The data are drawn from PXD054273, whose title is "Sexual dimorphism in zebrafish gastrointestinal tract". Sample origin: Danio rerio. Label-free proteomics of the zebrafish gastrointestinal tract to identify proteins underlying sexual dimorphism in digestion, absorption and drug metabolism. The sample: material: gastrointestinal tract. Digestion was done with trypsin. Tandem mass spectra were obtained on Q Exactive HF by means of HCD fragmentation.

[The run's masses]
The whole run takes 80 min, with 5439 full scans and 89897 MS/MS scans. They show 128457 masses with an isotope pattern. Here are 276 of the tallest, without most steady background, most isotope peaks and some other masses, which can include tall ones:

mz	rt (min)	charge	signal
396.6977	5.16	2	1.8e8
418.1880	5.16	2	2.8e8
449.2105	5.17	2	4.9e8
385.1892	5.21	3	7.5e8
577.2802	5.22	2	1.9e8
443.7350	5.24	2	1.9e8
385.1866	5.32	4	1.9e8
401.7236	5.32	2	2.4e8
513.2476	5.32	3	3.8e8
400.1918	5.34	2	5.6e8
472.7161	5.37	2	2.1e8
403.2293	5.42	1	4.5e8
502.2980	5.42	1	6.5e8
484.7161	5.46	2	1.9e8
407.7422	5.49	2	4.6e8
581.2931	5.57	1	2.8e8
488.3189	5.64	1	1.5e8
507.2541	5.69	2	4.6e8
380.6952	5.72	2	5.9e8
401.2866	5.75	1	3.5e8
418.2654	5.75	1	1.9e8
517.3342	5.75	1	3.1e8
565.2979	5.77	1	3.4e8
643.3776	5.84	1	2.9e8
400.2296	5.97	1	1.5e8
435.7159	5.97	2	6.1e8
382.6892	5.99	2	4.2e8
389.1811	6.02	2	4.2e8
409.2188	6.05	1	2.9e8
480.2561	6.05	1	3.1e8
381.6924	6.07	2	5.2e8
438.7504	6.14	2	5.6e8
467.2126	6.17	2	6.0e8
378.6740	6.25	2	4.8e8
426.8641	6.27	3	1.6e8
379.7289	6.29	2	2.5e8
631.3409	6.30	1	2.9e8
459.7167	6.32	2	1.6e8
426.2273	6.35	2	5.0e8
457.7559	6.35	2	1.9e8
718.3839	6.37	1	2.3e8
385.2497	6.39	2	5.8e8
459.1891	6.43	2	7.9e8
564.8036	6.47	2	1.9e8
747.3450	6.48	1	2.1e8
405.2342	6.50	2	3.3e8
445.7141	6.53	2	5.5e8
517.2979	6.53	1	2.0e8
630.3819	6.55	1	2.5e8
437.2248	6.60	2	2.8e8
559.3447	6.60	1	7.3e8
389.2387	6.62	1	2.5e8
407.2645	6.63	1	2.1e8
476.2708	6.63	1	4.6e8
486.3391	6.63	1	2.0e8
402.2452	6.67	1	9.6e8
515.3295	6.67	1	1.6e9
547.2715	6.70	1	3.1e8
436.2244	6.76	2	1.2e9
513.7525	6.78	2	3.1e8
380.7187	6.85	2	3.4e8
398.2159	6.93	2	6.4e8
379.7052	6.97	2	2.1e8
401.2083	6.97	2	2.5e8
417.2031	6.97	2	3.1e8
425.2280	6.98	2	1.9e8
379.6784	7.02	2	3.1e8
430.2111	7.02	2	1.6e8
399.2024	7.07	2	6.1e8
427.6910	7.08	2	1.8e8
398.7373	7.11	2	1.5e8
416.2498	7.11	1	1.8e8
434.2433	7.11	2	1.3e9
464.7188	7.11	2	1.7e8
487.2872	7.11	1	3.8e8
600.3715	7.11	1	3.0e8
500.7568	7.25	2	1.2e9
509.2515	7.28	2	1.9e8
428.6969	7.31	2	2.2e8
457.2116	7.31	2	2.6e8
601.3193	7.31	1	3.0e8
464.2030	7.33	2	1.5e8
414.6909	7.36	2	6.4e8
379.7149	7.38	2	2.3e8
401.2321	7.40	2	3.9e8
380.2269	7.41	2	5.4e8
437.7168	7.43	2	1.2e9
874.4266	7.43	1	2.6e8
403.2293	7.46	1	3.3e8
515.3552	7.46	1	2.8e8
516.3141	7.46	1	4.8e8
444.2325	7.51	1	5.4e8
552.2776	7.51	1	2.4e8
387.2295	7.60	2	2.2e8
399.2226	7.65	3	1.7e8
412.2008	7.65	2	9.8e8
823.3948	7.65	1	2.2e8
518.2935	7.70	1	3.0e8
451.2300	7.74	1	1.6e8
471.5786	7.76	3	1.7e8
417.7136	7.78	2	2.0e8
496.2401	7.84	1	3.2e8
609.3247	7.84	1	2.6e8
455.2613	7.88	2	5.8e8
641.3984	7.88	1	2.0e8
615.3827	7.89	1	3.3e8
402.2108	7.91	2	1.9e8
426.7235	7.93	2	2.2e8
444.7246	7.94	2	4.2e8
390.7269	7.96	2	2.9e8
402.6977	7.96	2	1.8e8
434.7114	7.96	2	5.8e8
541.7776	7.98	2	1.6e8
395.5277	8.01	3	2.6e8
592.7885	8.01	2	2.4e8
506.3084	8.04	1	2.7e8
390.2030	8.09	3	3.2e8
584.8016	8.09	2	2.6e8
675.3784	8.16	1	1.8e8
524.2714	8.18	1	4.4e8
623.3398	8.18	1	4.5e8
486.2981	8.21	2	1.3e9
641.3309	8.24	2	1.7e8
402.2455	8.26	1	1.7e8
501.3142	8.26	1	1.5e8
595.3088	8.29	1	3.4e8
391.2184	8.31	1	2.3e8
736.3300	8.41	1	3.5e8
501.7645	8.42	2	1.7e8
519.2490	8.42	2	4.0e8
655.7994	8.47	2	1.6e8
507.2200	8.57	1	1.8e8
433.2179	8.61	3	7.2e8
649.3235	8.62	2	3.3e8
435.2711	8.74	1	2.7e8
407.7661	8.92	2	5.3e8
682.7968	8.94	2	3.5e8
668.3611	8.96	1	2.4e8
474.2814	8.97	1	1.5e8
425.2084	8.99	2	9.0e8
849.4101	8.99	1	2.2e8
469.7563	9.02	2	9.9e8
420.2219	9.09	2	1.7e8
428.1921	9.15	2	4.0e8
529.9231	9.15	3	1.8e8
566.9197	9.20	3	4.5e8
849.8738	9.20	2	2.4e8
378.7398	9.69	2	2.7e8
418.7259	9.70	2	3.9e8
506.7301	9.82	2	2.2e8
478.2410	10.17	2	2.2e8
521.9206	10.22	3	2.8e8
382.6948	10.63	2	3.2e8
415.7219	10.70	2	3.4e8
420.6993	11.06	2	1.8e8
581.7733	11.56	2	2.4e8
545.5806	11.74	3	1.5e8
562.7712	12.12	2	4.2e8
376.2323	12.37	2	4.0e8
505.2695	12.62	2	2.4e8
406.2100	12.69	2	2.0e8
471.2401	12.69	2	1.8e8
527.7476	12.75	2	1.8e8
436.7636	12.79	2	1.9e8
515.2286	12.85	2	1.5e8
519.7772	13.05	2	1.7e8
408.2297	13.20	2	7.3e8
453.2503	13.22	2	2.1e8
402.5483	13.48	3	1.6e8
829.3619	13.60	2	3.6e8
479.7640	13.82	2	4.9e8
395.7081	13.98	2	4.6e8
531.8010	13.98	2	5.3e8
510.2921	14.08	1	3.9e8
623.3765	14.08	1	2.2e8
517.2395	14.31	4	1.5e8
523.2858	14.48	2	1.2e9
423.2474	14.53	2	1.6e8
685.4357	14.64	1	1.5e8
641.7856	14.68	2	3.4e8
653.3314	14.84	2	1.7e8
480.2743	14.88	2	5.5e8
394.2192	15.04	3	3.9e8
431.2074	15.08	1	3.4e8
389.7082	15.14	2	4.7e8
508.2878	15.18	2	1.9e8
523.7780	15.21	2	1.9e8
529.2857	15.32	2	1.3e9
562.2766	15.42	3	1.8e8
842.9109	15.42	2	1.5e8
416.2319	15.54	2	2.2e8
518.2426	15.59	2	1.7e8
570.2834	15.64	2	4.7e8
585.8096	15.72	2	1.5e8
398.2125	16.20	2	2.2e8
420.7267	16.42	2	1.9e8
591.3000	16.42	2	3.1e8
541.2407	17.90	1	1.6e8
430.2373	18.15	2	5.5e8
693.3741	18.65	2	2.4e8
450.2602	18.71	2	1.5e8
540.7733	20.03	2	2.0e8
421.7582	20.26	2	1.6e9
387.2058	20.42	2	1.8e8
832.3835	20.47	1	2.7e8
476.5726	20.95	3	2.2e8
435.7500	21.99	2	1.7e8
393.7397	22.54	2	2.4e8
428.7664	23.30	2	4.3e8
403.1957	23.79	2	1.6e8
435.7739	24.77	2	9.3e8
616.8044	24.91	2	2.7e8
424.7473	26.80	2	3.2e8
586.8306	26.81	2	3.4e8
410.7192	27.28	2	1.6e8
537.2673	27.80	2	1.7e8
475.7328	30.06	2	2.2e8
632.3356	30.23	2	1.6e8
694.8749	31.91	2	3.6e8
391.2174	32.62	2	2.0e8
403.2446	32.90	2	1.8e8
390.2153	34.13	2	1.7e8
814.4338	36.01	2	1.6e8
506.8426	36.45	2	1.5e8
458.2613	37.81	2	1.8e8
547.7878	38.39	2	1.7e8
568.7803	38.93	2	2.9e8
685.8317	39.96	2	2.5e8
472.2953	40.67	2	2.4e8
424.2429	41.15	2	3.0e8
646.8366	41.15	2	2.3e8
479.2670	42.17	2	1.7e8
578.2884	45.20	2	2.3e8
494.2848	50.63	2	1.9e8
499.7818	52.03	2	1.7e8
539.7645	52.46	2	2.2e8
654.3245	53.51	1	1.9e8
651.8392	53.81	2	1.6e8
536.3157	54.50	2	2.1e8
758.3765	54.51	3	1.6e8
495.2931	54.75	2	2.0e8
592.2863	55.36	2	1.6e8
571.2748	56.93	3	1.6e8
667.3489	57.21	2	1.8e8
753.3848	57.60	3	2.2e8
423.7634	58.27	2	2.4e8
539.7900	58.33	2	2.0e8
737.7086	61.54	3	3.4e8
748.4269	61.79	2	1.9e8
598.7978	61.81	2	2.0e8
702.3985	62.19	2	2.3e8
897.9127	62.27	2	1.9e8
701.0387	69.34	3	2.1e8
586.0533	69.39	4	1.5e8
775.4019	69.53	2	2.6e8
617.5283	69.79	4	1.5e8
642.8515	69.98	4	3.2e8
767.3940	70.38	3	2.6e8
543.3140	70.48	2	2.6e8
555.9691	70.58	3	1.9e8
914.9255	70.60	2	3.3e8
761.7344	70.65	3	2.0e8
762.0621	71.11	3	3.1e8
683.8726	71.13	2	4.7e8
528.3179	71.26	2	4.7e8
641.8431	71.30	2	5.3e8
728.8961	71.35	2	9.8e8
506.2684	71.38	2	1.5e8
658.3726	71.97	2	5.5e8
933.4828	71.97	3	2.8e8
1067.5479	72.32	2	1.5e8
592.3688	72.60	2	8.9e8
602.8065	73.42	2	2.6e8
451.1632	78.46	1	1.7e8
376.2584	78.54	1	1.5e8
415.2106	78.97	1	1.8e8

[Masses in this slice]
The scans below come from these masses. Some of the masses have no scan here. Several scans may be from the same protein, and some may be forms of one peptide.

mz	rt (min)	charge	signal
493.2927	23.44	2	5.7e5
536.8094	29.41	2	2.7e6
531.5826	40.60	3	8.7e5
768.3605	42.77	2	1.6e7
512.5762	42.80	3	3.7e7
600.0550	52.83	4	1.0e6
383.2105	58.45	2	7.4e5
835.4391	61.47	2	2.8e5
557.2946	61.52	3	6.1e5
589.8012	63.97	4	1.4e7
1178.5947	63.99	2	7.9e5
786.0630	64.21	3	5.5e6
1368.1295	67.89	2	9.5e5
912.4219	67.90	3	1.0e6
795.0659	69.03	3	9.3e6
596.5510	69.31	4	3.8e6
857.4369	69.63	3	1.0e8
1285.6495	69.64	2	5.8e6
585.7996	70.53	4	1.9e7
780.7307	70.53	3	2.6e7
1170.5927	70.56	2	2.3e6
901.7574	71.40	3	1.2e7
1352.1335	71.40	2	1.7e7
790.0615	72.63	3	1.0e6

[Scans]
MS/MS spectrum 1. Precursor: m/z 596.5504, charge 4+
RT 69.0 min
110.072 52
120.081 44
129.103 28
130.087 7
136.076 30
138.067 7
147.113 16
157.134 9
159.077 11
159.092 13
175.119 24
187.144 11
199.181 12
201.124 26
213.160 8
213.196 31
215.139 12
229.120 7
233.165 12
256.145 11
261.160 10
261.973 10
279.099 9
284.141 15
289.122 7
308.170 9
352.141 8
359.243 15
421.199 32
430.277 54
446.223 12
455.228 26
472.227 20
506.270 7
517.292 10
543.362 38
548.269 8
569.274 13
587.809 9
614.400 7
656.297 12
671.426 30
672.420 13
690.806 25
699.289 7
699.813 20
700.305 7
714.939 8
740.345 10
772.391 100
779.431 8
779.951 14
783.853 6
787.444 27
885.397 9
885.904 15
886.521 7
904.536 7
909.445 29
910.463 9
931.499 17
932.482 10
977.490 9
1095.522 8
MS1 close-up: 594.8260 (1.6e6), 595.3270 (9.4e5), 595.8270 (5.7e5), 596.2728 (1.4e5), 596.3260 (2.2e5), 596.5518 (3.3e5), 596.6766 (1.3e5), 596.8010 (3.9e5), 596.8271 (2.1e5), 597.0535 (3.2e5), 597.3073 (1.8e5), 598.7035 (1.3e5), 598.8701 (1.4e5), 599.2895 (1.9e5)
Call: none found

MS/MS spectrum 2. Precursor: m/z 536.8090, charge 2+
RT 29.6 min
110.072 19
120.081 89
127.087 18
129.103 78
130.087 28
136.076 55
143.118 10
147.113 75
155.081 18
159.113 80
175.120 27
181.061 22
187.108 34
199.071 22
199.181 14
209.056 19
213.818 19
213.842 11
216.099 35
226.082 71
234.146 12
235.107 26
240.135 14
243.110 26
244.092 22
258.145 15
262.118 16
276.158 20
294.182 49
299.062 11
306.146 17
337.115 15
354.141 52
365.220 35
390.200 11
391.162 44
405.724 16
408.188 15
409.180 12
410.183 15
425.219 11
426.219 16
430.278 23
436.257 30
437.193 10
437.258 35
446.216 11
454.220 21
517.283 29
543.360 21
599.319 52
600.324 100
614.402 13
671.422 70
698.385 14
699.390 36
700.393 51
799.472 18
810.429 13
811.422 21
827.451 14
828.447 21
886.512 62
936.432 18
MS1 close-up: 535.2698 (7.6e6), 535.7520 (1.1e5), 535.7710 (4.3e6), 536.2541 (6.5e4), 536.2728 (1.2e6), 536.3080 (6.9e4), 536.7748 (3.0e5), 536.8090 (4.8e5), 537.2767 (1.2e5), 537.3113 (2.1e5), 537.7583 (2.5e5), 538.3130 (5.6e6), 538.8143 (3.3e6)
Call: SVSQGAIAALR
Conf.: 0.99
Protein: Carboxypeptidase B (cpb1, F1QJN9)
Peak assignments: 159.113 -> a2 | 175.120 -> y1 | 187.108 -> b2 | 430.278 -> y4 | 543.360 -> y5 | 614.402 -> y6 | 671.422 -> y7 | 799.472 -> y8 | 886.512 -> y9

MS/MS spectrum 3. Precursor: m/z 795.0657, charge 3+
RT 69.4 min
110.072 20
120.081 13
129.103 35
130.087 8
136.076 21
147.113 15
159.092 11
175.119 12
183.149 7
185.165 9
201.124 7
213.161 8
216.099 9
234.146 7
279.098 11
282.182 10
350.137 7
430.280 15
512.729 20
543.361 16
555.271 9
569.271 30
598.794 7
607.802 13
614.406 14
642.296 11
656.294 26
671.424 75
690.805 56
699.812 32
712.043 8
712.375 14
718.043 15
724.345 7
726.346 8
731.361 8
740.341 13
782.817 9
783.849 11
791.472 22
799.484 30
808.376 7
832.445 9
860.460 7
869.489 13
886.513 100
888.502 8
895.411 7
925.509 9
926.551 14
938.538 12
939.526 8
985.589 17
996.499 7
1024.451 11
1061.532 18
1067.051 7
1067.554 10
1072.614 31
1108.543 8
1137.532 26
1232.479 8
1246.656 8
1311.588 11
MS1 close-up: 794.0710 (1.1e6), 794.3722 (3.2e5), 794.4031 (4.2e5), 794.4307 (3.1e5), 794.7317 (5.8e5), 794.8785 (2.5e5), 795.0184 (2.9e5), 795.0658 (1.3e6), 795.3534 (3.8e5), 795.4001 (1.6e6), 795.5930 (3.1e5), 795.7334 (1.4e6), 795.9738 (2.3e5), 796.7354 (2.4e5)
Call: unknown

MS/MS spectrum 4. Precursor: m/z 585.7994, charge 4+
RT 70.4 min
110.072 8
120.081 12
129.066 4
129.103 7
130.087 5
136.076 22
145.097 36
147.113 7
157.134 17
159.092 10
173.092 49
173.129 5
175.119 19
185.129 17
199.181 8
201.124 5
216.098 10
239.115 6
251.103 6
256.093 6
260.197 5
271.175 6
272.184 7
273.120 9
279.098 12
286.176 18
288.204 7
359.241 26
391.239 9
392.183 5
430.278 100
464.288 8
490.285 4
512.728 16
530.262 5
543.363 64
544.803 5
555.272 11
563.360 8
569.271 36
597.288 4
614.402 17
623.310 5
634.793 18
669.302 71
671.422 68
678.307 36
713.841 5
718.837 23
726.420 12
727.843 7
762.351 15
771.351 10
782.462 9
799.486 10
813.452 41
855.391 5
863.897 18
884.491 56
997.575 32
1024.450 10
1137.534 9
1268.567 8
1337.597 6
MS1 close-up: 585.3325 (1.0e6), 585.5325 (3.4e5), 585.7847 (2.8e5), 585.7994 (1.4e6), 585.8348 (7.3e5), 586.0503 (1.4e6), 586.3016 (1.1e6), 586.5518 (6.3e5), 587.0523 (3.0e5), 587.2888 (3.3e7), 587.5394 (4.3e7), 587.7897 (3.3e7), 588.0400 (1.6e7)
Compared with scan 2, the neutral mass is about 1267.57 Da heavier. The peaks in common include that scan's y1, y4, y5, y6, y7 and y8.
Call: YDLAAHHSELMSVSQGAIAALR
Conf.: 0.99
Protein: Carboxypeptidase B (cpb1, F1QJN9)
Peak assignments: 110.072 -> imm H | 129.066 -> int GA | 136.076 -> imm Y | 157.134 -> int LA-CO | 175.119 -> y1 | 185.129 -> int LA | 216.098 -> int SQ | 251.103 -> a2 | 271.175 -> y2-NH3 | 272.184 -> y5^2 | 273.120 -> int SQG | 279.098 -> b2 | 288.204 -> y2 | 359.241 -> y3 | 392.183 -> b3 | 430.278 -> y4 | 512.728 -> b9^2 | 543.363 -> y5 | 569.271 -> b10^2 | 614.402 -> y6 | 634.793 -> b11^2 | 669.302 -> b12-H2O^2 | 671.422 -> y7 | 678.307 -> b12^2 | 718.837 -> b13-H2O^2 | 727.843 -> b13^2 | 762.351 -> b14-H2O^2 | 771.351 -> b14^2 | 799.486 -> y8 | 855.391 -> b16-NH3^2 | 863.897 -> b16^2 | 1024.450 -> b9 | 1137.534 -> b10 | 1268.567 -> b11 | 1337.597 -> b12-H2O
Likely also present: TALASYVGFLK (2+, m/z 585.33): 147.113 -> y1 | 173.092 -> b2 | 260.197 -> y2 | 286.176 -> b3 | 464.288 -> y4 | 563.360 -> y5 | 726.420 -> y6 | 813.452 -> y7 | 884.491 -> y8 | 997.575 -> y9

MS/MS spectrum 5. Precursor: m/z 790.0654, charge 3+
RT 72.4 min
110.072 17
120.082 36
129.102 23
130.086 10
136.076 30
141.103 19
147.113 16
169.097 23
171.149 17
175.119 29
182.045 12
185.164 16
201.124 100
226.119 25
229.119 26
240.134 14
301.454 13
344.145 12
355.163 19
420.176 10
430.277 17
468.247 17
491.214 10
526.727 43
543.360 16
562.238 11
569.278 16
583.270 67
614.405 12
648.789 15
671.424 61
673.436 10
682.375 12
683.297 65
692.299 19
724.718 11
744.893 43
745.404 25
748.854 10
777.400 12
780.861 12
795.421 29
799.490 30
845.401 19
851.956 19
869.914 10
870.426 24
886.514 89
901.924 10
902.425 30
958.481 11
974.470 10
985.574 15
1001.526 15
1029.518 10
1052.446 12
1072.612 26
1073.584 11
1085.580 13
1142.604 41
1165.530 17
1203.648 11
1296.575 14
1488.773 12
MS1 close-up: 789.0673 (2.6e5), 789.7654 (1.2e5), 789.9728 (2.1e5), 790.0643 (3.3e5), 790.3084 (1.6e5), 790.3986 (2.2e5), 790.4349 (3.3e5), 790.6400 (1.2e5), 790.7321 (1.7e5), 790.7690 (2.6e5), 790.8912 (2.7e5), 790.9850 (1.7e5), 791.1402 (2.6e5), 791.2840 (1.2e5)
Against scan 4, this peptide measures about 28.01 Da heavier. Shared peaks include that scan's y1, y4, y5, y6, y7 and y8. Moved by the same mass, divided by the ion's charge: scan 4's b9 to 1052.446, b9^2 to 526.727, b10 to 1165.530, b10^2 to 583.270, b11 to 1296.575.
Call: [Formyl]-YDLAAHHSELMSVSQGAIAALR
Conf.: 0.70
Protein: Carboxypeptidase B (cpb1, F1QJN9), if the peptide is right
Peak assignments: 110.072 -> imm H | 136.076 -> imm Y | 175.119 -> y1 | 201.124 -> int DL-CO | 229.119 -> int DL | 420.176 -> b3 | 430.277 -> y4 | 491.214 -> b4 | 526.727 -> b9^2 | 543.360 -> y5 | 583.270 -> b10^2 | 614.405 -> y6 | 648.789 -> b11^2 | 671.424 -> y7 | 683.297 -> b12-H2O^2 | 692.299 -> b12^2 | 799.490 -> y8 | 886.514 -> y9 | 985.574 -> y10 | 1052.446 -> b9 | 1072.612 -> y11 | 1165.530 -> b10 | 1203.648 -> y12 | 1296.575 -> b11

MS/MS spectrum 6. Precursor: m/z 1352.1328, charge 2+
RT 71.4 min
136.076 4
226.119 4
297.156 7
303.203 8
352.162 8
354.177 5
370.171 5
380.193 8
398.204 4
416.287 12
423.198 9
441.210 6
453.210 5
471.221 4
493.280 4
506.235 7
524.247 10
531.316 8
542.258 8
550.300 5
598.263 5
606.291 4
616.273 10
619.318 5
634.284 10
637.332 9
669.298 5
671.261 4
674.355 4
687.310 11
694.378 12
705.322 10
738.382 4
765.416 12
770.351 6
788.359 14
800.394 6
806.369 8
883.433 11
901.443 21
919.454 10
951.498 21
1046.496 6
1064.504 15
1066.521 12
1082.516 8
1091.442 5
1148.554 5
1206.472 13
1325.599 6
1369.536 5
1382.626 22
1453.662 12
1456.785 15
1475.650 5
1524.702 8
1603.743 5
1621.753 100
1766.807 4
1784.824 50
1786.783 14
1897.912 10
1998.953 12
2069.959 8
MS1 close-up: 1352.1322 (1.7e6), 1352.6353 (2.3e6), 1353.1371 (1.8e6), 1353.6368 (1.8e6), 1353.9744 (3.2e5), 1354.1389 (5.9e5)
Call: YTSGPGAATIYPAAGGSDDWAYDLGVK
Conf.: 0.99
Protein: Carboxypeptidase B (cpb1, F1QJN9)
Peak assignments: 136.076 -> imm Y | 226.119 -> int PGA | 297.156 -> int PGAA | 303.203 -> y3 | 354.177 -> int PAAGG | 398.204 -> int PGAAT | 416.287 -> y4 | 441.210 -> int PAAGGS | 531.316 -> y5 | 606.291 -> a7 | 616.273 -> b7-H2O | 634.284 -> b7 | 687.310 -> b8-H2O | 694.378 -> y6 | 705.322 -> b8 | 765.416 -> y7 | 788.359 -> b9-H2O | 806.369 -> b9 | 901.443 -> b10-H2O | 919.454 -> b10 | 951.498 -> y8 | 1064.504 -> b11-H2O | 1066.521 -> y9 | 1082.516 -> b11 | 1325.599 -> y12 | 1382.626 -> y13 | 1453.662 -> y14 | 1524.702 -> y15 | 1603.743 -> y16-H2O | 1621.753 -> y16 | 1766.807 -> y17-H2O | 1784.824 -> y17 | 1897.912 -> y18 | 1998.953 -> y19

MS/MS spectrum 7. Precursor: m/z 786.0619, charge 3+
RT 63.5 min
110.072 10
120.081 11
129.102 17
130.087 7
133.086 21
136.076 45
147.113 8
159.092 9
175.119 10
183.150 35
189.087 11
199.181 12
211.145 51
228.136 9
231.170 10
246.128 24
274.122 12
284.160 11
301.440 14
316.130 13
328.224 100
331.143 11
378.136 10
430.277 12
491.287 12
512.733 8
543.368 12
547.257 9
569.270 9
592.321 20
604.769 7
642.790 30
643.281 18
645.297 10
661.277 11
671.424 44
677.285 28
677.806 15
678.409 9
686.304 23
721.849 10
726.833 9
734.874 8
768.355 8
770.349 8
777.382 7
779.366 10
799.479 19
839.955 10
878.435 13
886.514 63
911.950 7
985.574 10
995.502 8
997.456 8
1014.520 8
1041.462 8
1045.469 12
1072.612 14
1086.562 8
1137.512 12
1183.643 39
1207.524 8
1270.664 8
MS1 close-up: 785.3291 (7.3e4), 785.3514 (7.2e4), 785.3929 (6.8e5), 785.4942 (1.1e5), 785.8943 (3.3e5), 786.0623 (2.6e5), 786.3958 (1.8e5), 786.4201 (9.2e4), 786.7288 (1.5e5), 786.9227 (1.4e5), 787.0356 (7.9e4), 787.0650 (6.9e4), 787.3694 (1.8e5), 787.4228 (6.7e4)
Against scan 4, the neutral mass is about 16.00 Da heavier. Shared peaks include that scan's b9^2, b10, b10^2, y1, y4, y5, y7 and y8. Shifted by that mass, divided by the ion's charge: that scan's b11^2 to 642.790, b12^2 to 686.304, b14^2 to 779.366.
Call: YDLAAHHSELM[Oxidation]SVSQGAIAALR
Conf.: 0.99
Protein: Carboxypeptidase B (cpb1, F1QJN9)
Peak assignments: 110.072 -> imm H | 136.076 -> imm Y | 175.119 -> y1 | 430.277 -> y4 | 512.733 -> b9^2 | 543.368 -> y5 | 569.270 -> b10^2 | 642.790 -> b11^2 | 671.424 -> y7 | 686.304 -> b12^2 | 726.833 -> b13-H2O^2 | 770.349 -> b14-H2O^2 | 779.366 -> b14^2 | 799.479 -> y8 | 886.514 -> y9 | 911.950 -> y17^2 | 985.574 -> y10 | 1072.612 -> y11 | 1137.512 -> b10

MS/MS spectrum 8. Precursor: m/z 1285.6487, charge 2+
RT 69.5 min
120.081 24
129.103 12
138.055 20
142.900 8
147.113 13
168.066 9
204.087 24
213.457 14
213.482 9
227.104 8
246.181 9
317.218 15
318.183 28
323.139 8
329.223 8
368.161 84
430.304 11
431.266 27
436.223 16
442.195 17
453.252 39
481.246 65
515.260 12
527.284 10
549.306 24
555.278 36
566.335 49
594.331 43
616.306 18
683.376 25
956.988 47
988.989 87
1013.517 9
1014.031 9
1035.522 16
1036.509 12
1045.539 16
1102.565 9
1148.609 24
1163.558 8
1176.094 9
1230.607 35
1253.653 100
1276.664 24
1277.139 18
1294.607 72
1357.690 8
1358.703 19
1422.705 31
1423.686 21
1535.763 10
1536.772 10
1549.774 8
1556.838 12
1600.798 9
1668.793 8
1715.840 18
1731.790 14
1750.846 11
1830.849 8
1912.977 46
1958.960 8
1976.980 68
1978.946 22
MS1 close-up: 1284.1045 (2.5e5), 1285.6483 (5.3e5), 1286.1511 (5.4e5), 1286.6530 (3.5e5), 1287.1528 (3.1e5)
Call: YGFLLPESQIKPTC[Carbamidomethyl]EETM[Oxidation]LAVK
Conf.: 0.99
Protein: Carboxypeptidase B (cpb1, F1QJN9)
Peak assignments: 120.081 -> imm F | 129.103 -> y1-H2O | 147.113 -> y1 | 227.104 -> int PE | 246.181 -> y2 | 317.218 -> y3 | 318.183 -> int GFL | 368.161 -> b3 | 430.304 -> y4 | 431.266 -> int GFLL | 442.195 -> int PESQ | 453.252 -> a4 | 481.246 -> b4 | 555.278 -> int PESQI | 566.335 -> a5 | 594.331 -> b5 | 683.376 -> int PESQIK | 956.988 -> y17-CH4SO^2 | 988.989 -> y17^2 | 1035.522 -> b9 | 1036.509 -> y18-H2O^2 | 1045.539 -> y18^2 | 1148.609 -> b10 | 1230.607 -> y11-CH4SO | 1253.653 -> parent-CH4SO^2 | 1276.664 -> parent-H2O^2 | 1277.139 -> parent-NH3^2 | 1294.607 -> y11 | 1358.703 -> y12-CH4SO | 1422.705 -> y12 | 1535.763 -> y13 | 1536.772 -> y13 iso1 | 1750.846 -> y15 | 1912.977 -> y17-CH4SO | 1958.960 -> y17-H2O | 1976.980 -> y17

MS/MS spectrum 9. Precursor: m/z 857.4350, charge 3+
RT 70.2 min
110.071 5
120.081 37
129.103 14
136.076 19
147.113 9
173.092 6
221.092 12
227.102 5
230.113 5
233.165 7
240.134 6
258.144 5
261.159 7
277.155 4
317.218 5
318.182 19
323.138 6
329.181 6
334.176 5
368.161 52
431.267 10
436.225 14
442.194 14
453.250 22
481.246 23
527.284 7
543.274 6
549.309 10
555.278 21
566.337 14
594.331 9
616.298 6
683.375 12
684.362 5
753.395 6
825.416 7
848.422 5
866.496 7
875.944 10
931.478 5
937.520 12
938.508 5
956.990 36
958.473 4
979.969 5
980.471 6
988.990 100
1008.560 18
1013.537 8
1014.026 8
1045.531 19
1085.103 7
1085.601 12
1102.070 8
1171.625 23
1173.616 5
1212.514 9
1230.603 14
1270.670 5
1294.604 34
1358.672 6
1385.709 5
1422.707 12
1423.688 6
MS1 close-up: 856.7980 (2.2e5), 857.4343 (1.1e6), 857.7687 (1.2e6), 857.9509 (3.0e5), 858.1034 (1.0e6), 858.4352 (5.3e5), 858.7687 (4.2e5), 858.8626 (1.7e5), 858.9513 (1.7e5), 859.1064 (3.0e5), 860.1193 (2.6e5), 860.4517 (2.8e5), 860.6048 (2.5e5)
Same neutral mass as scan 8, at another charge. Recurring here: scan 8's b4, b5, y1, y3, y11, y12, y17^2 and y18^2.
Call: YGFLLPESQIKPTC[Carbamidomethyl]EETM[Oxidation]LAVK
Conf.: 0.90
Protein: Carboxypeptidase B (cpb1, F1QJN9)
Peak assignments: 120.081 -> imm F | 129.103 -> y1-H2O | 136.076 -> imm Y | 147.113 -> y1 | 221.092 -> b2 | 227.102 -> int PE | 233.165 -> int FL-CO | 261.159 -> int FL | 317.218 -> y3 | 318.182 -> int GFL | 368.161 -> b3 | 431.267 -> int GFLL | 442.194 -> int PESQ | 453.250 -> a4 | 481.246 -> b4 | 555.278 -> int PESQI | 566.337 -> a5 | 594.331 -> b5 | 683.375 -> int PESQIK | 875.944 -> y15^2 | 956.990 -> y17-CH4SO^2 | 980.471 -> y17-NH3^2 | 988.990 -> y17^2 | 1013.537 -> y18-CH4SO^2 | 1045.531 -> y18^2 | 1102.070 -> y19^2 | 1230.603 -> y11-CH4SO | 1294.604 -> y11 | 1422.707 -> y12
Likely also present: GSLADVYAALQQNVHK (2+, m/z 857.45): 258.144 -> b3 | 329.181 -> b4 | 543.274 -> b6 | 848.422 -> b9 | 937.520 -> y8 | 1008.560 -> y9 | 1171.625 -> y10

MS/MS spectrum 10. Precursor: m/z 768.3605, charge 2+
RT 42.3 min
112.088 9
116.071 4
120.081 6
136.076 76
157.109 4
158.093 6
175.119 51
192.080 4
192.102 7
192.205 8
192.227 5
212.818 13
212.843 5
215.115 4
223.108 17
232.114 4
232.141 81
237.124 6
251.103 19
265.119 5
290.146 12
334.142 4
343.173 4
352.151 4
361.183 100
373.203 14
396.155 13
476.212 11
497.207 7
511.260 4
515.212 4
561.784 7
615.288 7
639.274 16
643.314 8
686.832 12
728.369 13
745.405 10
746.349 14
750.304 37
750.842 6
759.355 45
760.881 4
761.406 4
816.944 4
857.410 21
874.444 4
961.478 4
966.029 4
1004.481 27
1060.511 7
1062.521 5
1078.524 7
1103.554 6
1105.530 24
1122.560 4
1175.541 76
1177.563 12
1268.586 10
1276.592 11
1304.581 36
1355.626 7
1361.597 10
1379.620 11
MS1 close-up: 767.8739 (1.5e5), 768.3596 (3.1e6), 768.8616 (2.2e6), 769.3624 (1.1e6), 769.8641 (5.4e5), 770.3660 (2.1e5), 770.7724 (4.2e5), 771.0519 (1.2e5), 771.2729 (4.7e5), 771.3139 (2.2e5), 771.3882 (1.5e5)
Call: YSYTFELRDEGR
Conf.: 0.99
Protein: Carboxypeptidase B (cpb1, F1QJN9)
Peak assignments: 112.088 -> imm R-NH3 | 120.081 -> imm F | 136.076 -> imm Y | 157.109 -> y1-H2O | 158.093 -> y1-NH3 | 175.119 -> y1 | 215.115 -> y2-NH3 | 223.108 -> a2 | 232.141 -> y2 | 237.124 -> int YT-CO | 251.103 -> b2 | 265.119 -> int YT | 334.142 -> int SYT-H2O | 343.173 -> y3-H2O | 352.151 -> int SYT | 361.183 -> y3 | 373.203 -> y6^2 | 396.155 -> b3-H2O | 476.212 -> y4 | 497.207 -> b4-H2O | 511.260 -> y8^2 | 515.212 -> b4 | 561.784 -> y9^2 | 615.288 -> y5-NH3 | 643.314 -> y10^2 | 686.832 -> y11^2 | 728.369 -> y6-NH3 | 745.405 -> y6 | 759.355 -> parent-H2O^2 | 857.410 -> y7-NH3 | 874.444 -> y7 | 1004.481 -> y8-NH3 | 1060.511 -> b8 | 1105.530 -> y9-NH3 | 1122.560 -> y9 | 1175.541 -> b9 | 1268.586 -> y10-NH3 | 1276.592 -> a10 | 1304.581 -> b10 | 1355.626 -> y11-NH3 | 1361.597 -> b11

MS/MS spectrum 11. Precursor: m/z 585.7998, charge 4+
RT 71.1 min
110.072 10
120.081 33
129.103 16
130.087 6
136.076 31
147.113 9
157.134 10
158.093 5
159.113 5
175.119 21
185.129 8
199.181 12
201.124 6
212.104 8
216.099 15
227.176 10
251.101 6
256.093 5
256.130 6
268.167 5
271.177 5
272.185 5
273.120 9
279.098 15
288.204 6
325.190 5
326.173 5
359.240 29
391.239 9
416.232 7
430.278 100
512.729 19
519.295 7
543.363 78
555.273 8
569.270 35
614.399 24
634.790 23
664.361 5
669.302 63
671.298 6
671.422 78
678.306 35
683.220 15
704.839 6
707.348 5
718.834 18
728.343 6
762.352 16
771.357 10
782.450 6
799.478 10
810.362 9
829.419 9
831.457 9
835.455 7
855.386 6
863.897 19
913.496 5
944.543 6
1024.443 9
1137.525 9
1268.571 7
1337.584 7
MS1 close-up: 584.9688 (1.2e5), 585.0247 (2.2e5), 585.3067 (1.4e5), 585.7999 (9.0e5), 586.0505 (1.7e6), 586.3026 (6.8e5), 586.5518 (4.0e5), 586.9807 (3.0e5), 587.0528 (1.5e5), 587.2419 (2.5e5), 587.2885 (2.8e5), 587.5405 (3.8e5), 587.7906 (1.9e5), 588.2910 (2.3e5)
Same precursor as scan 4. The peaks in common include scan 4's y2, y3, y4, y5, y5^2, y6, y7 and y8.
Call: YDLAAHHSELMSVSQGAIAALR
Conf.: 0.99
Protein: Carboxypeptidase B (cpb1, F1QJN9)
Peak assignments: 110.072 -> imm H | 136.076 -> imm Y | 157.134 -> int LA-CO | 158.093 -> y1-NH3 | 175.119 -> y1 | 185.129 -> int LA | 216.099 -> int SQ | 251.101 -> a2 | 271.177 -> y2-NH3 | 272.185 -> y5^2 | 273.120 -> int SQG | 279.098 -> b2 | 288.204 -> y2 | 359.240 -> y3 | 430.278 -> y4 | 512.729 -> b9^2 | 543.363 -> y5 | 569.270 -> b10^2 | 614.399 -> y6 | 634.790 -> b11^2 | 669.302 -> b12-H2O^2 | 671.422 -> y7 | 678.306 -> b12^2 | 718.834 -> b13-H2O^2 | 762.352 -> b14-H2O^2 | 771.357 -> b14^2 | 782.450 -> y8-NH3 | 799.478 -> y8 | 855.386 -> b16-NH3^2 | 863.897 -> b16^2 | 1024.443 -> b9 | 1137.525 -> b10 | 1268.571 -> b11 | 1337.584 -> b12-H2O

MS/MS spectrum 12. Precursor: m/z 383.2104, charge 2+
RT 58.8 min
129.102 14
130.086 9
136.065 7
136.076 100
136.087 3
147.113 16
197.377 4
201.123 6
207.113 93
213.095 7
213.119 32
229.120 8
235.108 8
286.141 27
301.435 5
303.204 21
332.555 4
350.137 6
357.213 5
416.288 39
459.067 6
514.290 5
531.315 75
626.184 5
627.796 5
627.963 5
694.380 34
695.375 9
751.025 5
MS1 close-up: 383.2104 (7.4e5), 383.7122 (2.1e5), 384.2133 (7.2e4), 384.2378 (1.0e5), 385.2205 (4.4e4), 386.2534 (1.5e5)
Compared with scan 6, the neutral mass is about 1937.84 Da lighter. Recurring here: scan 6's y3, y4, y5 and y6.
Call: AYDLGVK
Conf.: 0.99
Protein: Carboxypeptidase B (cpb1, F1QJN9)
Peak assignments: 129.102 -> y1-H2O | 130.086 -> y1-NH3 | 136.076 -> imm Y | 147.113 -> y1 | 201.123 -> int DL-CO | 207.113 -> a2 | 229.120 -> int DL | 235.108 -> b2 | 286.141 -> int DLG | 303.204 -> y3 | 350.137 -> b3 | 416.288 -> y4 | 514.290 -> y5-NH3 | 531.315 -> y5 | 694.380 -> y6

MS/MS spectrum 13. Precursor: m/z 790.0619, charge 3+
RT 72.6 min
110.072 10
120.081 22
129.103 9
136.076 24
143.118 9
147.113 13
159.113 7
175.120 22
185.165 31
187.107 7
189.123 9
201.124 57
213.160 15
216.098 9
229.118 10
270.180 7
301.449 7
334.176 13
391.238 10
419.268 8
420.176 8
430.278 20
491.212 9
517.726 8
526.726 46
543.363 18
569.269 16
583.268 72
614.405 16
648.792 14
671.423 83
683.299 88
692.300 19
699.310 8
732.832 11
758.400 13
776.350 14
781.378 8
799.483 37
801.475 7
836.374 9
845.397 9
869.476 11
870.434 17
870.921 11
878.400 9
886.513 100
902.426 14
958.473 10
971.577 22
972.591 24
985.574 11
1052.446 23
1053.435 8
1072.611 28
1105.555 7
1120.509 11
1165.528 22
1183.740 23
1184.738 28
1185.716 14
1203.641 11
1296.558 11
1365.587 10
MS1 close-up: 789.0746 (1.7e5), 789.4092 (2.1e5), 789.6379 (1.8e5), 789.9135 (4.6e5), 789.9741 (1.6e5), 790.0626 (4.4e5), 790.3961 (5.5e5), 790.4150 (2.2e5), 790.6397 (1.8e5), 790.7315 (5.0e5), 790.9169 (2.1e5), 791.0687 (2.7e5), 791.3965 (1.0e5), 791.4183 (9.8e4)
Compared with scan 11, the neutral mass is about 27.99 Da heavier. Recurring here: that scan's y1, y4, y5, y6, y7 and y8. Shifted by that mass, divided by the ion's charge: scan 11's b9 to 1052.446, b9^2 to 526.726, b10 to 1165.528, b10^2 to 583.268, b11 to 1296.558.
Call: [Formyl]-YDLAAHHSELMSVSQGAIAALR
Conf.: 0.80
Protein: Carboxypeptidase B (cpb1, F1QJN9), if the peptide is right
Peak assignments: 110.072 -> imm H | 136.076 -> imm Y | 159.113 -> int SV-CO | 175.120 -> y1 | 187.107 -> int SV | 201.124 -> int DL-CO | 216.098 -> int SQ | 229.118 -> int DL | 420.176 -> b3 | 430.278 -> y4 | 491.212 -> b4 | 517.726 -> b9-H2O^2 | 526.726 -> b9^2 | 543.363 -> y5 | 583.268 -> b10^2 | 614.405 -> y6 | 648.792 -> b11^2 | 671.423 -> y7 | 683.299 -> b12-H2O^2 | 692.300 -> b12^2 | 699.310 -> b6 | 732.832 -> b13-H2O^2 | 758.400 -> y15-NH3^2 | 776.350 -> b14-H2O^2 | 799.483 -> y8 | 836.374 -> b7 | 869.476 -> y9-NH3 | 886.513 -> y9 | 985.574 -> y10 | 1052.446 -> b9 | 1072.611 -> y11 | 1165.528 -> b10 | 1203.641 -> y12 | 1296.558 -> b11 | 1365.587 -> b12-H2O

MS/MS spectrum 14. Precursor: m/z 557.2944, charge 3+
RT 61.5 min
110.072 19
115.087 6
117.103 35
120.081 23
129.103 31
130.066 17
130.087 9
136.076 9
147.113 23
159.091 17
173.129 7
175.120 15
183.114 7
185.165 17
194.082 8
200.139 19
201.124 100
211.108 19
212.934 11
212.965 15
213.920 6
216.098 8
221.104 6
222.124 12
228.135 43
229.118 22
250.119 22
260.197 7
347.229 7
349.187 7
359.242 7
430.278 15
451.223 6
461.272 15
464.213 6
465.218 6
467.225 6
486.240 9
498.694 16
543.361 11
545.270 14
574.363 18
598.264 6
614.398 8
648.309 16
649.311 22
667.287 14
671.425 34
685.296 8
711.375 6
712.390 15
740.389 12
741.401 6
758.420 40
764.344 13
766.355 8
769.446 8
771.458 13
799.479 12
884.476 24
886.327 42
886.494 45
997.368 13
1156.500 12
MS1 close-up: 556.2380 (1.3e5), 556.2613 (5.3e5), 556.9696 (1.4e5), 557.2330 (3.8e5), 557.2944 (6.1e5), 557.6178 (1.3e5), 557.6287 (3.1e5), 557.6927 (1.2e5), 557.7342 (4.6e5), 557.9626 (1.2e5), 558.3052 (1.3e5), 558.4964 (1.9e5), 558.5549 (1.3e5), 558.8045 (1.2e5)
Relative to scan 2, the neutral mass is about 597.26 Da heavier. The peaks in common include scan 2's y1, y4, y5, y6, y7 and y8.
Call: HSELMSVSQGAIAALR
Conf.: 0.99
Protein: Carboxypeptidase B (cpb1, F1QJN9)
Peak assignments: 110.072 -> imm H | 175.120 -> y1 | 359.242 -> y3 | 430.278 -> y4 | 467.225 -> b4 | 543.361 -> y5 | 598.264 -> b5 | 614.398 -> y6 | 667.287 -> b6-H2O | 671.425 -> y7 | 685.296 -> b6 | 766.355 -> b7-H2O | 799.479 -> y8

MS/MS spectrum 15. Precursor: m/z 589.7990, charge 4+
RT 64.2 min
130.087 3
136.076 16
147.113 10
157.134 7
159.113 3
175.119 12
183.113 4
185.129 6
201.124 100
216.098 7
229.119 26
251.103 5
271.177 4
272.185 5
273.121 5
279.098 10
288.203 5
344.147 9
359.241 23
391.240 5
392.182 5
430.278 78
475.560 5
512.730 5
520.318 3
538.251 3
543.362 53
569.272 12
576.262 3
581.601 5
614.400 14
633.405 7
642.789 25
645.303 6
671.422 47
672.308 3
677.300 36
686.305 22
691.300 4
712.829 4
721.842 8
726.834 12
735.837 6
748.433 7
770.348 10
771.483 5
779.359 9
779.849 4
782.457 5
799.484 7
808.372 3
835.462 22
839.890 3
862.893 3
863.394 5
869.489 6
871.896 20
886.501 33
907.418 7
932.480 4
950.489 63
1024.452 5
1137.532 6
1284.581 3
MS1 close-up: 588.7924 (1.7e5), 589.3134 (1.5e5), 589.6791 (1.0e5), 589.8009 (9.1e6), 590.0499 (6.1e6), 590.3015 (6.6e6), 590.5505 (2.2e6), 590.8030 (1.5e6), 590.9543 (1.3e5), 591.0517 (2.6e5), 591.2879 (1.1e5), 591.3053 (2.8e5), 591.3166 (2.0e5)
Same neutral mass as scan 7, in a different charge state. Shared peaks include that scan's b11^2, b12^2, b14^2, y1, y4, y5, y7 and y8.
Call: YDLAAHHSELM[Oxidation]SVSQGAIAALR
Conf.: 0.99
Protein: Carboxypeptidase B (cpb1, F1QJN9)
Peak assignments: 136.076 -> imm Y | 157.134 -> int LA-CO | 175.119 -> y1 | 185.129 -> int LA | 201.124 -> int DL-CO | 216.098 -> int SQ | 229.119 -> int DL | 251.103 -> a2 | 271.177 -> y2-NH3 | 272.185 -> y5^2 | 273.121 -> int SQG | 279.098 -> b2 | 288.203 -> y2 | 359.241 -> y3 | 392.182 -> b3 | 430.278 -> y4 | 512.730 -> b9^2 | 543.362 -> y5 | 569.272 -> b10^2 | 581.601 -> b16^3 | 614.400 -> y6 | 642.789 -> b11^2 | 671.422 -> y7 | 677.300 -> b12-H2O^2 | 686.305 -> b12^2 | 726.834 -> b13-H2O^2 | 735.837 -> b13^2 | 770.348 -> b14-H2O^2 | 779.359 -> b14^2 | 782.457 -> y8-NH3 | 799.484 -> y8 | 808.372 -> b7 | 862.893 -> b16-H2O^2 | 863.394 -> b16-H2O^2 iso1 | 869.489 -> y9-NH3 | 871.896 -> b16^2 | 907.418 -> b17^2 | 1024.452 -> b9 | 1137.532 -> b10 | 1284.581 -> b11

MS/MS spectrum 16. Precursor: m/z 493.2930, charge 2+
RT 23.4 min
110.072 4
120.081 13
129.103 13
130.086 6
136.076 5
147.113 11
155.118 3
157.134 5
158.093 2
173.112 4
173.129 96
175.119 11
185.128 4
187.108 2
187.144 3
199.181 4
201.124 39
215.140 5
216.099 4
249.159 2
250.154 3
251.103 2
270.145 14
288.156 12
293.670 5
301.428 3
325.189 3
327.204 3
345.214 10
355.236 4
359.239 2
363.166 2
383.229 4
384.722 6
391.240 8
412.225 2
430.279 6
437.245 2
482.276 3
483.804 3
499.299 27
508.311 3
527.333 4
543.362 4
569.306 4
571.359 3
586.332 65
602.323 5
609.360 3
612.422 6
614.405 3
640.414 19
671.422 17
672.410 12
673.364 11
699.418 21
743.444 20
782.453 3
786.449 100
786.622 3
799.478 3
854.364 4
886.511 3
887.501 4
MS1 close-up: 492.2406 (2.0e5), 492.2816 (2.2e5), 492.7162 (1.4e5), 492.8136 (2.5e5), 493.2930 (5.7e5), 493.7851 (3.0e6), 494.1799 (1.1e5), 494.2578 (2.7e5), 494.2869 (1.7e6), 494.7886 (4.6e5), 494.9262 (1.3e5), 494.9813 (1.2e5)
Relative to scan 2, this peptide measures about 87.03 Da lighter. Recurring here: that scan's y1, y4, y5, y6, y7, y8 and y9.
Call: VSQGAIAALR
Conf.: 0.90
Protein: Carboxypeptidase B (cpb1, F1QJN9)
Peak assignments: 158.093 -> y1-NH3 | 175.119 -> y1 | 187.108 -> b2 | 359.239 -> y3 | 430.279 -> y4 | 543.362 -> y5 | 614.405 -> y6 | 671.422 -> y7 | 782.453 -> y8-NH3 | 799.478 -> y8 | 886.511 -> y9

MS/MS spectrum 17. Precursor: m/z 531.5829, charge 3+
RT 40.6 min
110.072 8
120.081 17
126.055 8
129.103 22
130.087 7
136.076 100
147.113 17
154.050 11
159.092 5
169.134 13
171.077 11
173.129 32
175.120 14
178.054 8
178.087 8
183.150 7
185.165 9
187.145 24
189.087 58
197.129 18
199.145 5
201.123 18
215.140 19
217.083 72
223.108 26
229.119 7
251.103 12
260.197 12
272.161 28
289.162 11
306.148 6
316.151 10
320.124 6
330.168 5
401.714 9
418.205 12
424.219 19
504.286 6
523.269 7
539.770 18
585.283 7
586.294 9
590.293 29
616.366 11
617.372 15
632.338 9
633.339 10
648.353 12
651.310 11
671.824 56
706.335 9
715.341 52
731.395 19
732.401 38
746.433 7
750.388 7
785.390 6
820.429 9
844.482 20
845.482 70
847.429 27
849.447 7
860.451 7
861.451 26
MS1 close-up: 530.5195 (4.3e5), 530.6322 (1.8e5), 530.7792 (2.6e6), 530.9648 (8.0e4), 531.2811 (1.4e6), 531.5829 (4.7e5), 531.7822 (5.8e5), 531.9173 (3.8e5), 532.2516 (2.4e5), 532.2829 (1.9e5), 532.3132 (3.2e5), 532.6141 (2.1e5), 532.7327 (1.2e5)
Against scan 10, this peptide measures about 57.02 Da heavier. Shared peaks include that scan's b2 and y1. Shifted by that mass, divided by the ion's charge: that scan's y3 to 418.205, y6^2 to 401.714, y8^2 to 539.770, y9^2 to 590.293, y10^2 to 671.824.
Call: YSYTFELRDE[Carbamidomethyl]GR
Conf.: 0.55
Close rivals: YSYTFELRD[Carbamidomethyl]EGR 0.05
Protein: Carboxypeptidase B (cpb1, F1QJN9), if the peptide is right
Peak assignments under the best match: 120.081 -> imm F | 136.076 -> imm Y | 175.120 -> y1 | 223.108 -> a2 | 251.103 -> b2 | 401.714 -> y6^2 | 418.205 -> y3 | 539.770 -> y8^2 | 590.293 -> y9^2 | 671.824 -> y10^2 | 706.335 -> y11-H2O^2 | 715.341 -> y11^2 | 785.390 -> y6-NH3

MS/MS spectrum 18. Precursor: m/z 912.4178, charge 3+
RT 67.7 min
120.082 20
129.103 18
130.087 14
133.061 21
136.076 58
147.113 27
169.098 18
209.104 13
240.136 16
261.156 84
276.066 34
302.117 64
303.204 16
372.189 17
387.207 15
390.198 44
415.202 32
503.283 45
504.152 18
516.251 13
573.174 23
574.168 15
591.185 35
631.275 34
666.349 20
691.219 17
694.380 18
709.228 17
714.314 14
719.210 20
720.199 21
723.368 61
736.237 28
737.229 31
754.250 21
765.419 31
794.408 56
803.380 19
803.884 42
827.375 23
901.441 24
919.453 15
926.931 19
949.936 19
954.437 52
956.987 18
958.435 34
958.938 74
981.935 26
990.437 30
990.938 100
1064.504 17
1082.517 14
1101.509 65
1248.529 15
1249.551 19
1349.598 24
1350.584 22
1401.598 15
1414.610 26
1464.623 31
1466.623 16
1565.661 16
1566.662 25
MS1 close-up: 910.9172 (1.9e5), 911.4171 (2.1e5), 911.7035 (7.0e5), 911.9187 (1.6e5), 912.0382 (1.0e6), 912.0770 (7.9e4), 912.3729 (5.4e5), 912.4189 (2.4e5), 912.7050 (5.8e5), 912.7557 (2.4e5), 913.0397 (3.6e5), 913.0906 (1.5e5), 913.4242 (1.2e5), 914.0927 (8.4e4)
Call: YTSGPGAATIYPAAGGSDDW[Dioxidation]AYDLGVK
Conf.: 0.35
Protein: Carboxypeptidase B (cpb1, F1QJN9), if the peptide is right
Peak assignments: 129.103 -> y1-H2O | 130.087 -> y1-NH3 | 136.076 -> imm Y | 147.113 -> y1 | 303.204 -> y3 | 694.380 -> y6 | 765.419 -> y7 | 827.375 -> y16^2 | 901.441 -> b10-H2O | 919.453 -> b10 | 1064.504 -> b11-H2O | 1082.517 -> b11 | 1414.610 -> y13

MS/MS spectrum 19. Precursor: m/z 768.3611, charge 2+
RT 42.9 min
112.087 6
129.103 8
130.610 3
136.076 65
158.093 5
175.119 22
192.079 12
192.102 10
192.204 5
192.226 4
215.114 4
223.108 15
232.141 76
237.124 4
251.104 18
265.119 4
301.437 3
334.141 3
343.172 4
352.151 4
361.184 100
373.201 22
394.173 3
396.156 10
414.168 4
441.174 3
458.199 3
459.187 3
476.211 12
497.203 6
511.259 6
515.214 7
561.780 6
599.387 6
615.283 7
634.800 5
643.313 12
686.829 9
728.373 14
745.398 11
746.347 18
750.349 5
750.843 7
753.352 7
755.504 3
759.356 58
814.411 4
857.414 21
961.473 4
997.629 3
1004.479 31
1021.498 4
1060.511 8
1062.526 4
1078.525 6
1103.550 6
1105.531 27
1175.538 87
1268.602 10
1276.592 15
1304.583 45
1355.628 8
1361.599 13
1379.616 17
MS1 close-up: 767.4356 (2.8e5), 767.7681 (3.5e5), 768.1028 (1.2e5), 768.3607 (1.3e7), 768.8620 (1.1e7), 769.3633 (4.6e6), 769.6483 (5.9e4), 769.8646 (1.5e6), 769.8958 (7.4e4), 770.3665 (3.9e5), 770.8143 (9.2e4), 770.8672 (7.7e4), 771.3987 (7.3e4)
The same precursor as scan 10. Shared peaks include that scan's y3, y4, y6, y6^2, y8^2, y9^2, y10^2 and y11^2.
Call: YSYTFELRDEGR
Conf.: 0.99
Protein: Carboxypeptidase B (cpb1, F1QJN9)
Peak assignments: 112.087 -> imm R-NH3 | 136.076 -> imm Y | 158.093 -> y1-NH3 | 175.119 -> y1 | 215.114 -> y2-NH3 | 223.108 -> a2 | 232.141 -> y2 | 237.124 -> int YT-CO | 251.104 -> b2 | 265.119 -> int YT | 334.141 -> int SYT-H2O | 343.172 -> y3-H2O | 352.151 -> int SYT | 361.184 -> y3 | 373.201 -> y6^2 | 396.156 -> b3-H2O | 414.168 -> b3 | 458.199 -> y4-H2O | 459.187 -> y4-NH3 | 476.211 -> y4 | 497.203 -> b4-H2O | 511.259 -> y8^2 | 515.214 -> b4 | 561.780 -> y9^2 | 615.283 -> y5-NH3 | 634.800 -> y10-NH3^2 | 643.313 -> y10^2 | 686.829 -> y11^2 | 728.373 -> y6-NH3 | 745.398 -> y6 | 759.356 -> parent-H2O^2 | 857.414 -> y7-NH3 | 1004.479 -> y8-NH3 | 1021.498 -> y8 | 1060.511 -> b8 | 1105.531 -> y9-NH3 | 1175.538 -> b9 | 1268.602 -> y10-NH3 | 1276.592 -> a10 | 1304.583 -> b10 | 1355.628 -> y11-NH3 | 1361.599 -> b11

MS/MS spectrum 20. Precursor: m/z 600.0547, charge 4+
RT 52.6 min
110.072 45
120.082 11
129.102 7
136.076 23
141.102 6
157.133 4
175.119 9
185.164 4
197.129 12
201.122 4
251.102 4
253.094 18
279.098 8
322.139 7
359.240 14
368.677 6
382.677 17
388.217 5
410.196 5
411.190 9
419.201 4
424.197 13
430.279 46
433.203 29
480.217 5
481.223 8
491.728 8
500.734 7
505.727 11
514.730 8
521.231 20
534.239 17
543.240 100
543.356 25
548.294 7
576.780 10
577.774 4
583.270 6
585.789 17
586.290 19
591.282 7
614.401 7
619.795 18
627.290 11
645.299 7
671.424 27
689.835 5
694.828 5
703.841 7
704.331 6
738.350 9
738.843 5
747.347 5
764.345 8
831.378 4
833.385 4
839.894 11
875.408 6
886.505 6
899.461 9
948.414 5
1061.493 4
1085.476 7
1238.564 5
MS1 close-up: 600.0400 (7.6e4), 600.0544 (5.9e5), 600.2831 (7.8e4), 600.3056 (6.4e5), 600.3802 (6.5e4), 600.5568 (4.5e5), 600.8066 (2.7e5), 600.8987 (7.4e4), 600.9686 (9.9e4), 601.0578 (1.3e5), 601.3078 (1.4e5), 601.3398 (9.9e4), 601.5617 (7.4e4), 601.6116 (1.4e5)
Call: YDLAAH[Carbamidomethyl]HSELMSVSQGAIAALR
Conf.: 0.15
Close rivals: YDLAAHH[Carbamidomethyl]SELMSVSQGAIAALR 0.15
Protein: Carboxypeptidase B (cpb1, F1QJN9), if the peptide is right
Peak assignments under the best match: 110.072 -> imm H | 136.076 -> imm Y | 175.119 -> y1 | 251.102 -> a2 | 279.098 -> b2 | 359.240 -> y3 | 424.197 -> b7-H2O^2 | 430.279 -> y4 | 433.203 -> b7^2 | 543.356 -> y5 | 614.401 -> y6 | 671.424 -> y7 | 747.347 -> b13-H2O^2 | 886.505 -> y9

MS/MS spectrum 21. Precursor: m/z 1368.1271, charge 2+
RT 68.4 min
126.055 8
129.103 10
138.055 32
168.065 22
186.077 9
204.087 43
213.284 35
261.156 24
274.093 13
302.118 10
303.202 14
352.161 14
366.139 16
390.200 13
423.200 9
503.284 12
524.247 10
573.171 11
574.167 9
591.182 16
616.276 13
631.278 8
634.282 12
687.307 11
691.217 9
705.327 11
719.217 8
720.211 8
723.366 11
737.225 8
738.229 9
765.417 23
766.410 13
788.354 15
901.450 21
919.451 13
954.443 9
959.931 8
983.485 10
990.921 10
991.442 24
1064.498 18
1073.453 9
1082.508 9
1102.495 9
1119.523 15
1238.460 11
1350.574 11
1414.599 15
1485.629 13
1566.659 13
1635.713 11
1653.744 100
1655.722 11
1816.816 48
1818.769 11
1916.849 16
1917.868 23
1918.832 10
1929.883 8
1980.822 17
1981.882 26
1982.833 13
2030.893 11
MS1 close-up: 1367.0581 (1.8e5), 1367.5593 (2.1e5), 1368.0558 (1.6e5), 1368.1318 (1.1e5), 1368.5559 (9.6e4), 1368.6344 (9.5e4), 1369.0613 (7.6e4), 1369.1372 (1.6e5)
Call: YTSGPGAATIYPAAGGSDDW[Dioxidation]AYDLGVK
Conf.: 0.40
Protein: Carboxypeptidase B (cpb1, F1QJN9), if the peptide is right
Peak assignments: 129.103 -> y1-H2O | 303.202 -> y3 | 616.276 -> b7-H2O | 634.282 -> b7 | 687.307 -> b8-H2O | 705.327 -> b8 | 765.417 -> y7 | 788.354 -> b9-H2O | 901.450 -> b10-H2O | 919.451 -> b10 | 983.485 -> y8 | 1064.498 -> b11-H2O | 1082.508 -> b11 | 1414.599 -> y13 | 1485.629 -> y14 | 1635.713 -> y16-H2O | 1653.744 -> y16 | 1816.816 -> y17 | 1929.883 -> y18

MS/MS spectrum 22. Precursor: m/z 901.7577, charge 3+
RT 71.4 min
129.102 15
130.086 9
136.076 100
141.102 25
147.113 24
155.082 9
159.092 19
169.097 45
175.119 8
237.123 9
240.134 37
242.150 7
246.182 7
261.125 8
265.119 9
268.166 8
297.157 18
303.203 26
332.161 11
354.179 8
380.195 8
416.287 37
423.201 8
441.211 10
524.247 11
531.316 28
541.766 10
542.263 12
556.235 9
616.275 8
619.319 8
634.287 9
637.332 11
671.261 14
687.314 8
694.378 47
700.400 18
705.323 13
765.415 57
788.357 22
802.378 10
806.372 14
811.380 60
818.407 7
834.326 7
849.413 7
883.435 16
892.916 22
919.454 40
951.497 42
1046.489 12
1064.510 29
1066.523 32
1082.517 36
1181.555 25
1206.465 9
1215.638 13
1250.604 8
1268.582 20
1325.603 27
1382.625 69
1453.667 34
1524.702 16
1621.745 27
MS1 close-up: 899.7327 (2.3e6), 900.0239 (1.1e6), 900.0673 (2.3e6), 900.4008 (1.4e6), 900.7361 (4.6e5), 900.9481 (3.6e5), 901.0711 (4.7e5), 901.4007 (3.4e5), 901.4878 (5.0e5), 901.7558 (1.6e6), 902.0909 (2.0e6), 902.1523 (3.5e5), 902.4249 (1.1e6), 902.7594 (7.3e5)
The same neutral mass as scan 6, in a different charge state and at about the same time. Shared peaks include scan 6's y7, y8, y9, y12, y13, y14, y15 and y16.
Call: YTSGPGAATIYPAAGGSDDWAYDLGVK
Conf.: 0.99
Protein: Carboxypeptidase B (cpb1, F1QJN9)
Peak assignments: 129.102 -> y1-H2O | 130.086 -> y1-NH3 | 136.076 -> imm Y | 141.102 -> int PA-CO | 147.113 -> y1 | 155.082 -> int GP | 159.092 -> imm W | 169.097 -> int PA | 237.123 -> a2 | 240.134 -> int PAA | 246.182 -> y2 | 261.125 -> int YP | 265.119 -> b2 | 297.157 -> int PGAA | 303.203 -> y3 | 332.161 -> int YPA | 354.179 -> int PAAGG | 416.287 -> y4 | 441.211 -> int PAAGGS | 531.316 -> y5 | 616.275 -> b7-H2O | 634.287 -> b7 | 687.314 -> b8-H2O | 694.378 -> y6 | 705.323 -> b8 | 765.415 -> y7 | 788.357 -> b9-H2O | 802.378 -> y16-H2O^2 | 806.372 -> b9 | 811.380 -> y16^2 | 892.916 -> y17^2 | 919.454 -> b10 | 951.497 -> y8 | 1064.510 -> b11-H2O | 1066.523 -> y9 | 1082.517 -> b11 | 1181.555 -> y10 | 1250.604 -> b13 | 1268.582 -> y11 | 1325.603 -> y12 | 1382.625 -> y13 | 1453.667 -> y14 | 1524.702 -> y15 | 1621.745 -> y16

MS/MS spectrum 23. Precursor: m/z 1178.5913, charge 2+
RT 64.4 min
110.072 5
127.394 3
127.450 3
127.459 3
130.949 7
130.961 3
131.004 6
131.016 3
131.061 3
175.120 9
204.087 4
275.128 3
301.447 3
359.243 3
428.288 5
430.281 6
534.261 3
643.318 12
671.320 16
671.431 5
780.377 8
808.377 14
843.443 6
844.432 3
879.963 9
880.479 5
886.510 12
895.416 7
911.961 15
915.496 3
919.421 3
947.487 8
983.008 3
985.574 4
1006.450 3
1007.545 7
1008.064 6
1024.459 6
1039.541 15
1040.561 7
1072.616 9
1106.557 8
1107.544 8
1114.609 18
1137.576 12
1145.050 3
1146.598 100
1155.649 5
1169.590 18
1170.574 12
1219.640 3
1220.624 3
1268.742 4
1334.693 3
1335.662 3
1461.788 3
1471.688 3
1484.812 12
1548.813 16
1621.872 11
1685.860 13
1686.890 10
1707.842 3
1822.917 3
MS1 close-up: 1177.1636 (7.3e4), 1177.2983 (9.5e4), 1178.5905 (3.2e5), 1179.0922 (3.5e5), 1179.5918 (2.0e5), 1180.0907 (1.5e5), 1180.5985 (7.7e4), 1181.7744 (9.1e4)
Same neutral mass as scan 15, at another charge and at about the same time. Recurring here: that scan's b7, b9, y1, y3, y4 and y7.
Call: YDLAAHHSELM[Oxidation]SVSQGAIAALR
Conf.: 0.99
Protein: Carboxypeptidase B (cpb1, F1QJN9)
Peak assignments: 110.072 -> imm H | 175.120 -> y1 | 359.243 -> y3 | 430.281 -> y4 | 534.261 -> b5 | 643.318 -> a6 | 671.320 -> b6 | 671.431 -> y7 | 780.377 -> a7 | 808.377 -> b7 | 843.443 -> y16^2 | 886.510 -> y9 | 895.416 -> b8 | 911.961 -> y17^2 | 947.487 -> y18^2 | 983.008 -> y19^2 | 985.574 -> y10 | 1006.450 -> b9-H2O | 1007.545 -> y20-CH4SO^2 | 1024.459 -> b9 | 1039.541 -> y20^2 | 1072.616 -> y11 | 1146.598 -> parent-CH4SO^2 | 1155.649 -> y12-CH4SO | 1169.590 -> parent-H2O^2 | 1219.640 -> y12 | 1268.742 -> y13-CH4SO | 1461.788 -> y14 | 1484.812 -> y15-CH4SO | 1548.813 -> y15 | 1621.872 -> y16-CH4SO | 1685.860 -> y16 | 1822.917 -> y17

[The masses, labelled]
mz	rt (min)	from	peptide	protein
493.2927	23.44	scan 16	VSQGAIAALR	cpb1
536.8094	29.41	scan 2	SVSQGAIAALR	cpb1
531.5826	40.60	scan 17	YSYTFELRDE[Carbamidomethyl]GR (uncertain)	cpb1, if the peptide is right
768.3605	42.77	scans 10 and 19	YSYTFELRDEGR	cpb1
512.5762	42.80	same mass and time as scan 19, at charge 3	YSYTFELRDEGR	cpb1
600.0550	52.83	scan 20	YDLAAH[Carbamidomethyl]HSELMSVSQGAIAALR (only a guess)	cpb1, if the peptide is right
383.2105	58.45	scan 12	AYDLGVK	cpb1
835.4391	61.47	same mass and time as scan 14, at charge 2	HSELMSVSQGAIAALR	cpb1
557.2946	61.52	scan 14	HSELMSVSQGAIAALR	cpb1
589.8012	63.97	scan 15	YDLAAHHSELM[Oxidation]SVSQGAIAALR	cpb1
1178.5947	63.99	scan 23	YDLAAHHSELM[Oxidation]SVSQGAIAALR	cpb1
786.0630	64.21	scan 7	YDLAAHHSELM[Oxidation]SVSQGAIAALR	cpb1
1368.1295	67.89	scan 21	YTSGPGAATIYPAAGGSDDW[Dioxidation]AYDLGVK (only a guess)	cpb1, if the peptide is right
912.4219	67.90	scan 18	YTSGPGAATIYPAAGGSDDW[Dioxidation]AYDLGVK (only a guess)	cpb1, if the peptide is right
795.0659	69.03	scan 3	unknown	-
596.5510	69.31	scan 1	unknown	-
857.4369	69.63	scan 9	YGFLLPESQIKPTC[Carbamidomethyl]EETM[Oxidation]LAVK	cpb1
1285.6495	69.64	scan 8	YGFLLPESQIKPTC[Carbamidomethyl]EETM[Oxidation]LAVK	cpb1
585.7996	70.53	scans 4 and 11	YDLAAHHSELMSVSQGAIAALR	cpb1
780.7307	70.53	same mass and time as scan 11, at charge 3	YDLAAHHSELMSVSQGAIAALR	cpb1
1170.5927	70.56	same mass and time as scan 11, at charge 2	YDLAAHHSELMSVSQGAIAALR	cpb1
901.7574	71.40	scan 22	YTSGPGAATIYPAAGGSDDWAYDLGVK	cpb1
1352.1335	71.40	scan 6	YTSGPGAATIYPAAGGSDDWAYDLGVK	cpb1
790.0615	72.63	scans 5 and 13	[Formyl]-YDLAAHHSELMSVSQGAIAALR (uncertain)	cpb1, if the peptide is right

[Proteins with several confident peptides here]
- Scans 2, 4, 6, 7, 8, 9, 10, 11, 12, 14, 15, 16, 19, 22 and 23: 8 peptides of Carboxypeptidase B (cpb1, F1QJN9). These scans cover residues 317-338 and 345-405 of its 416 residues. Scans 5, 13, 17, 18, 20 and 21 may belong here too.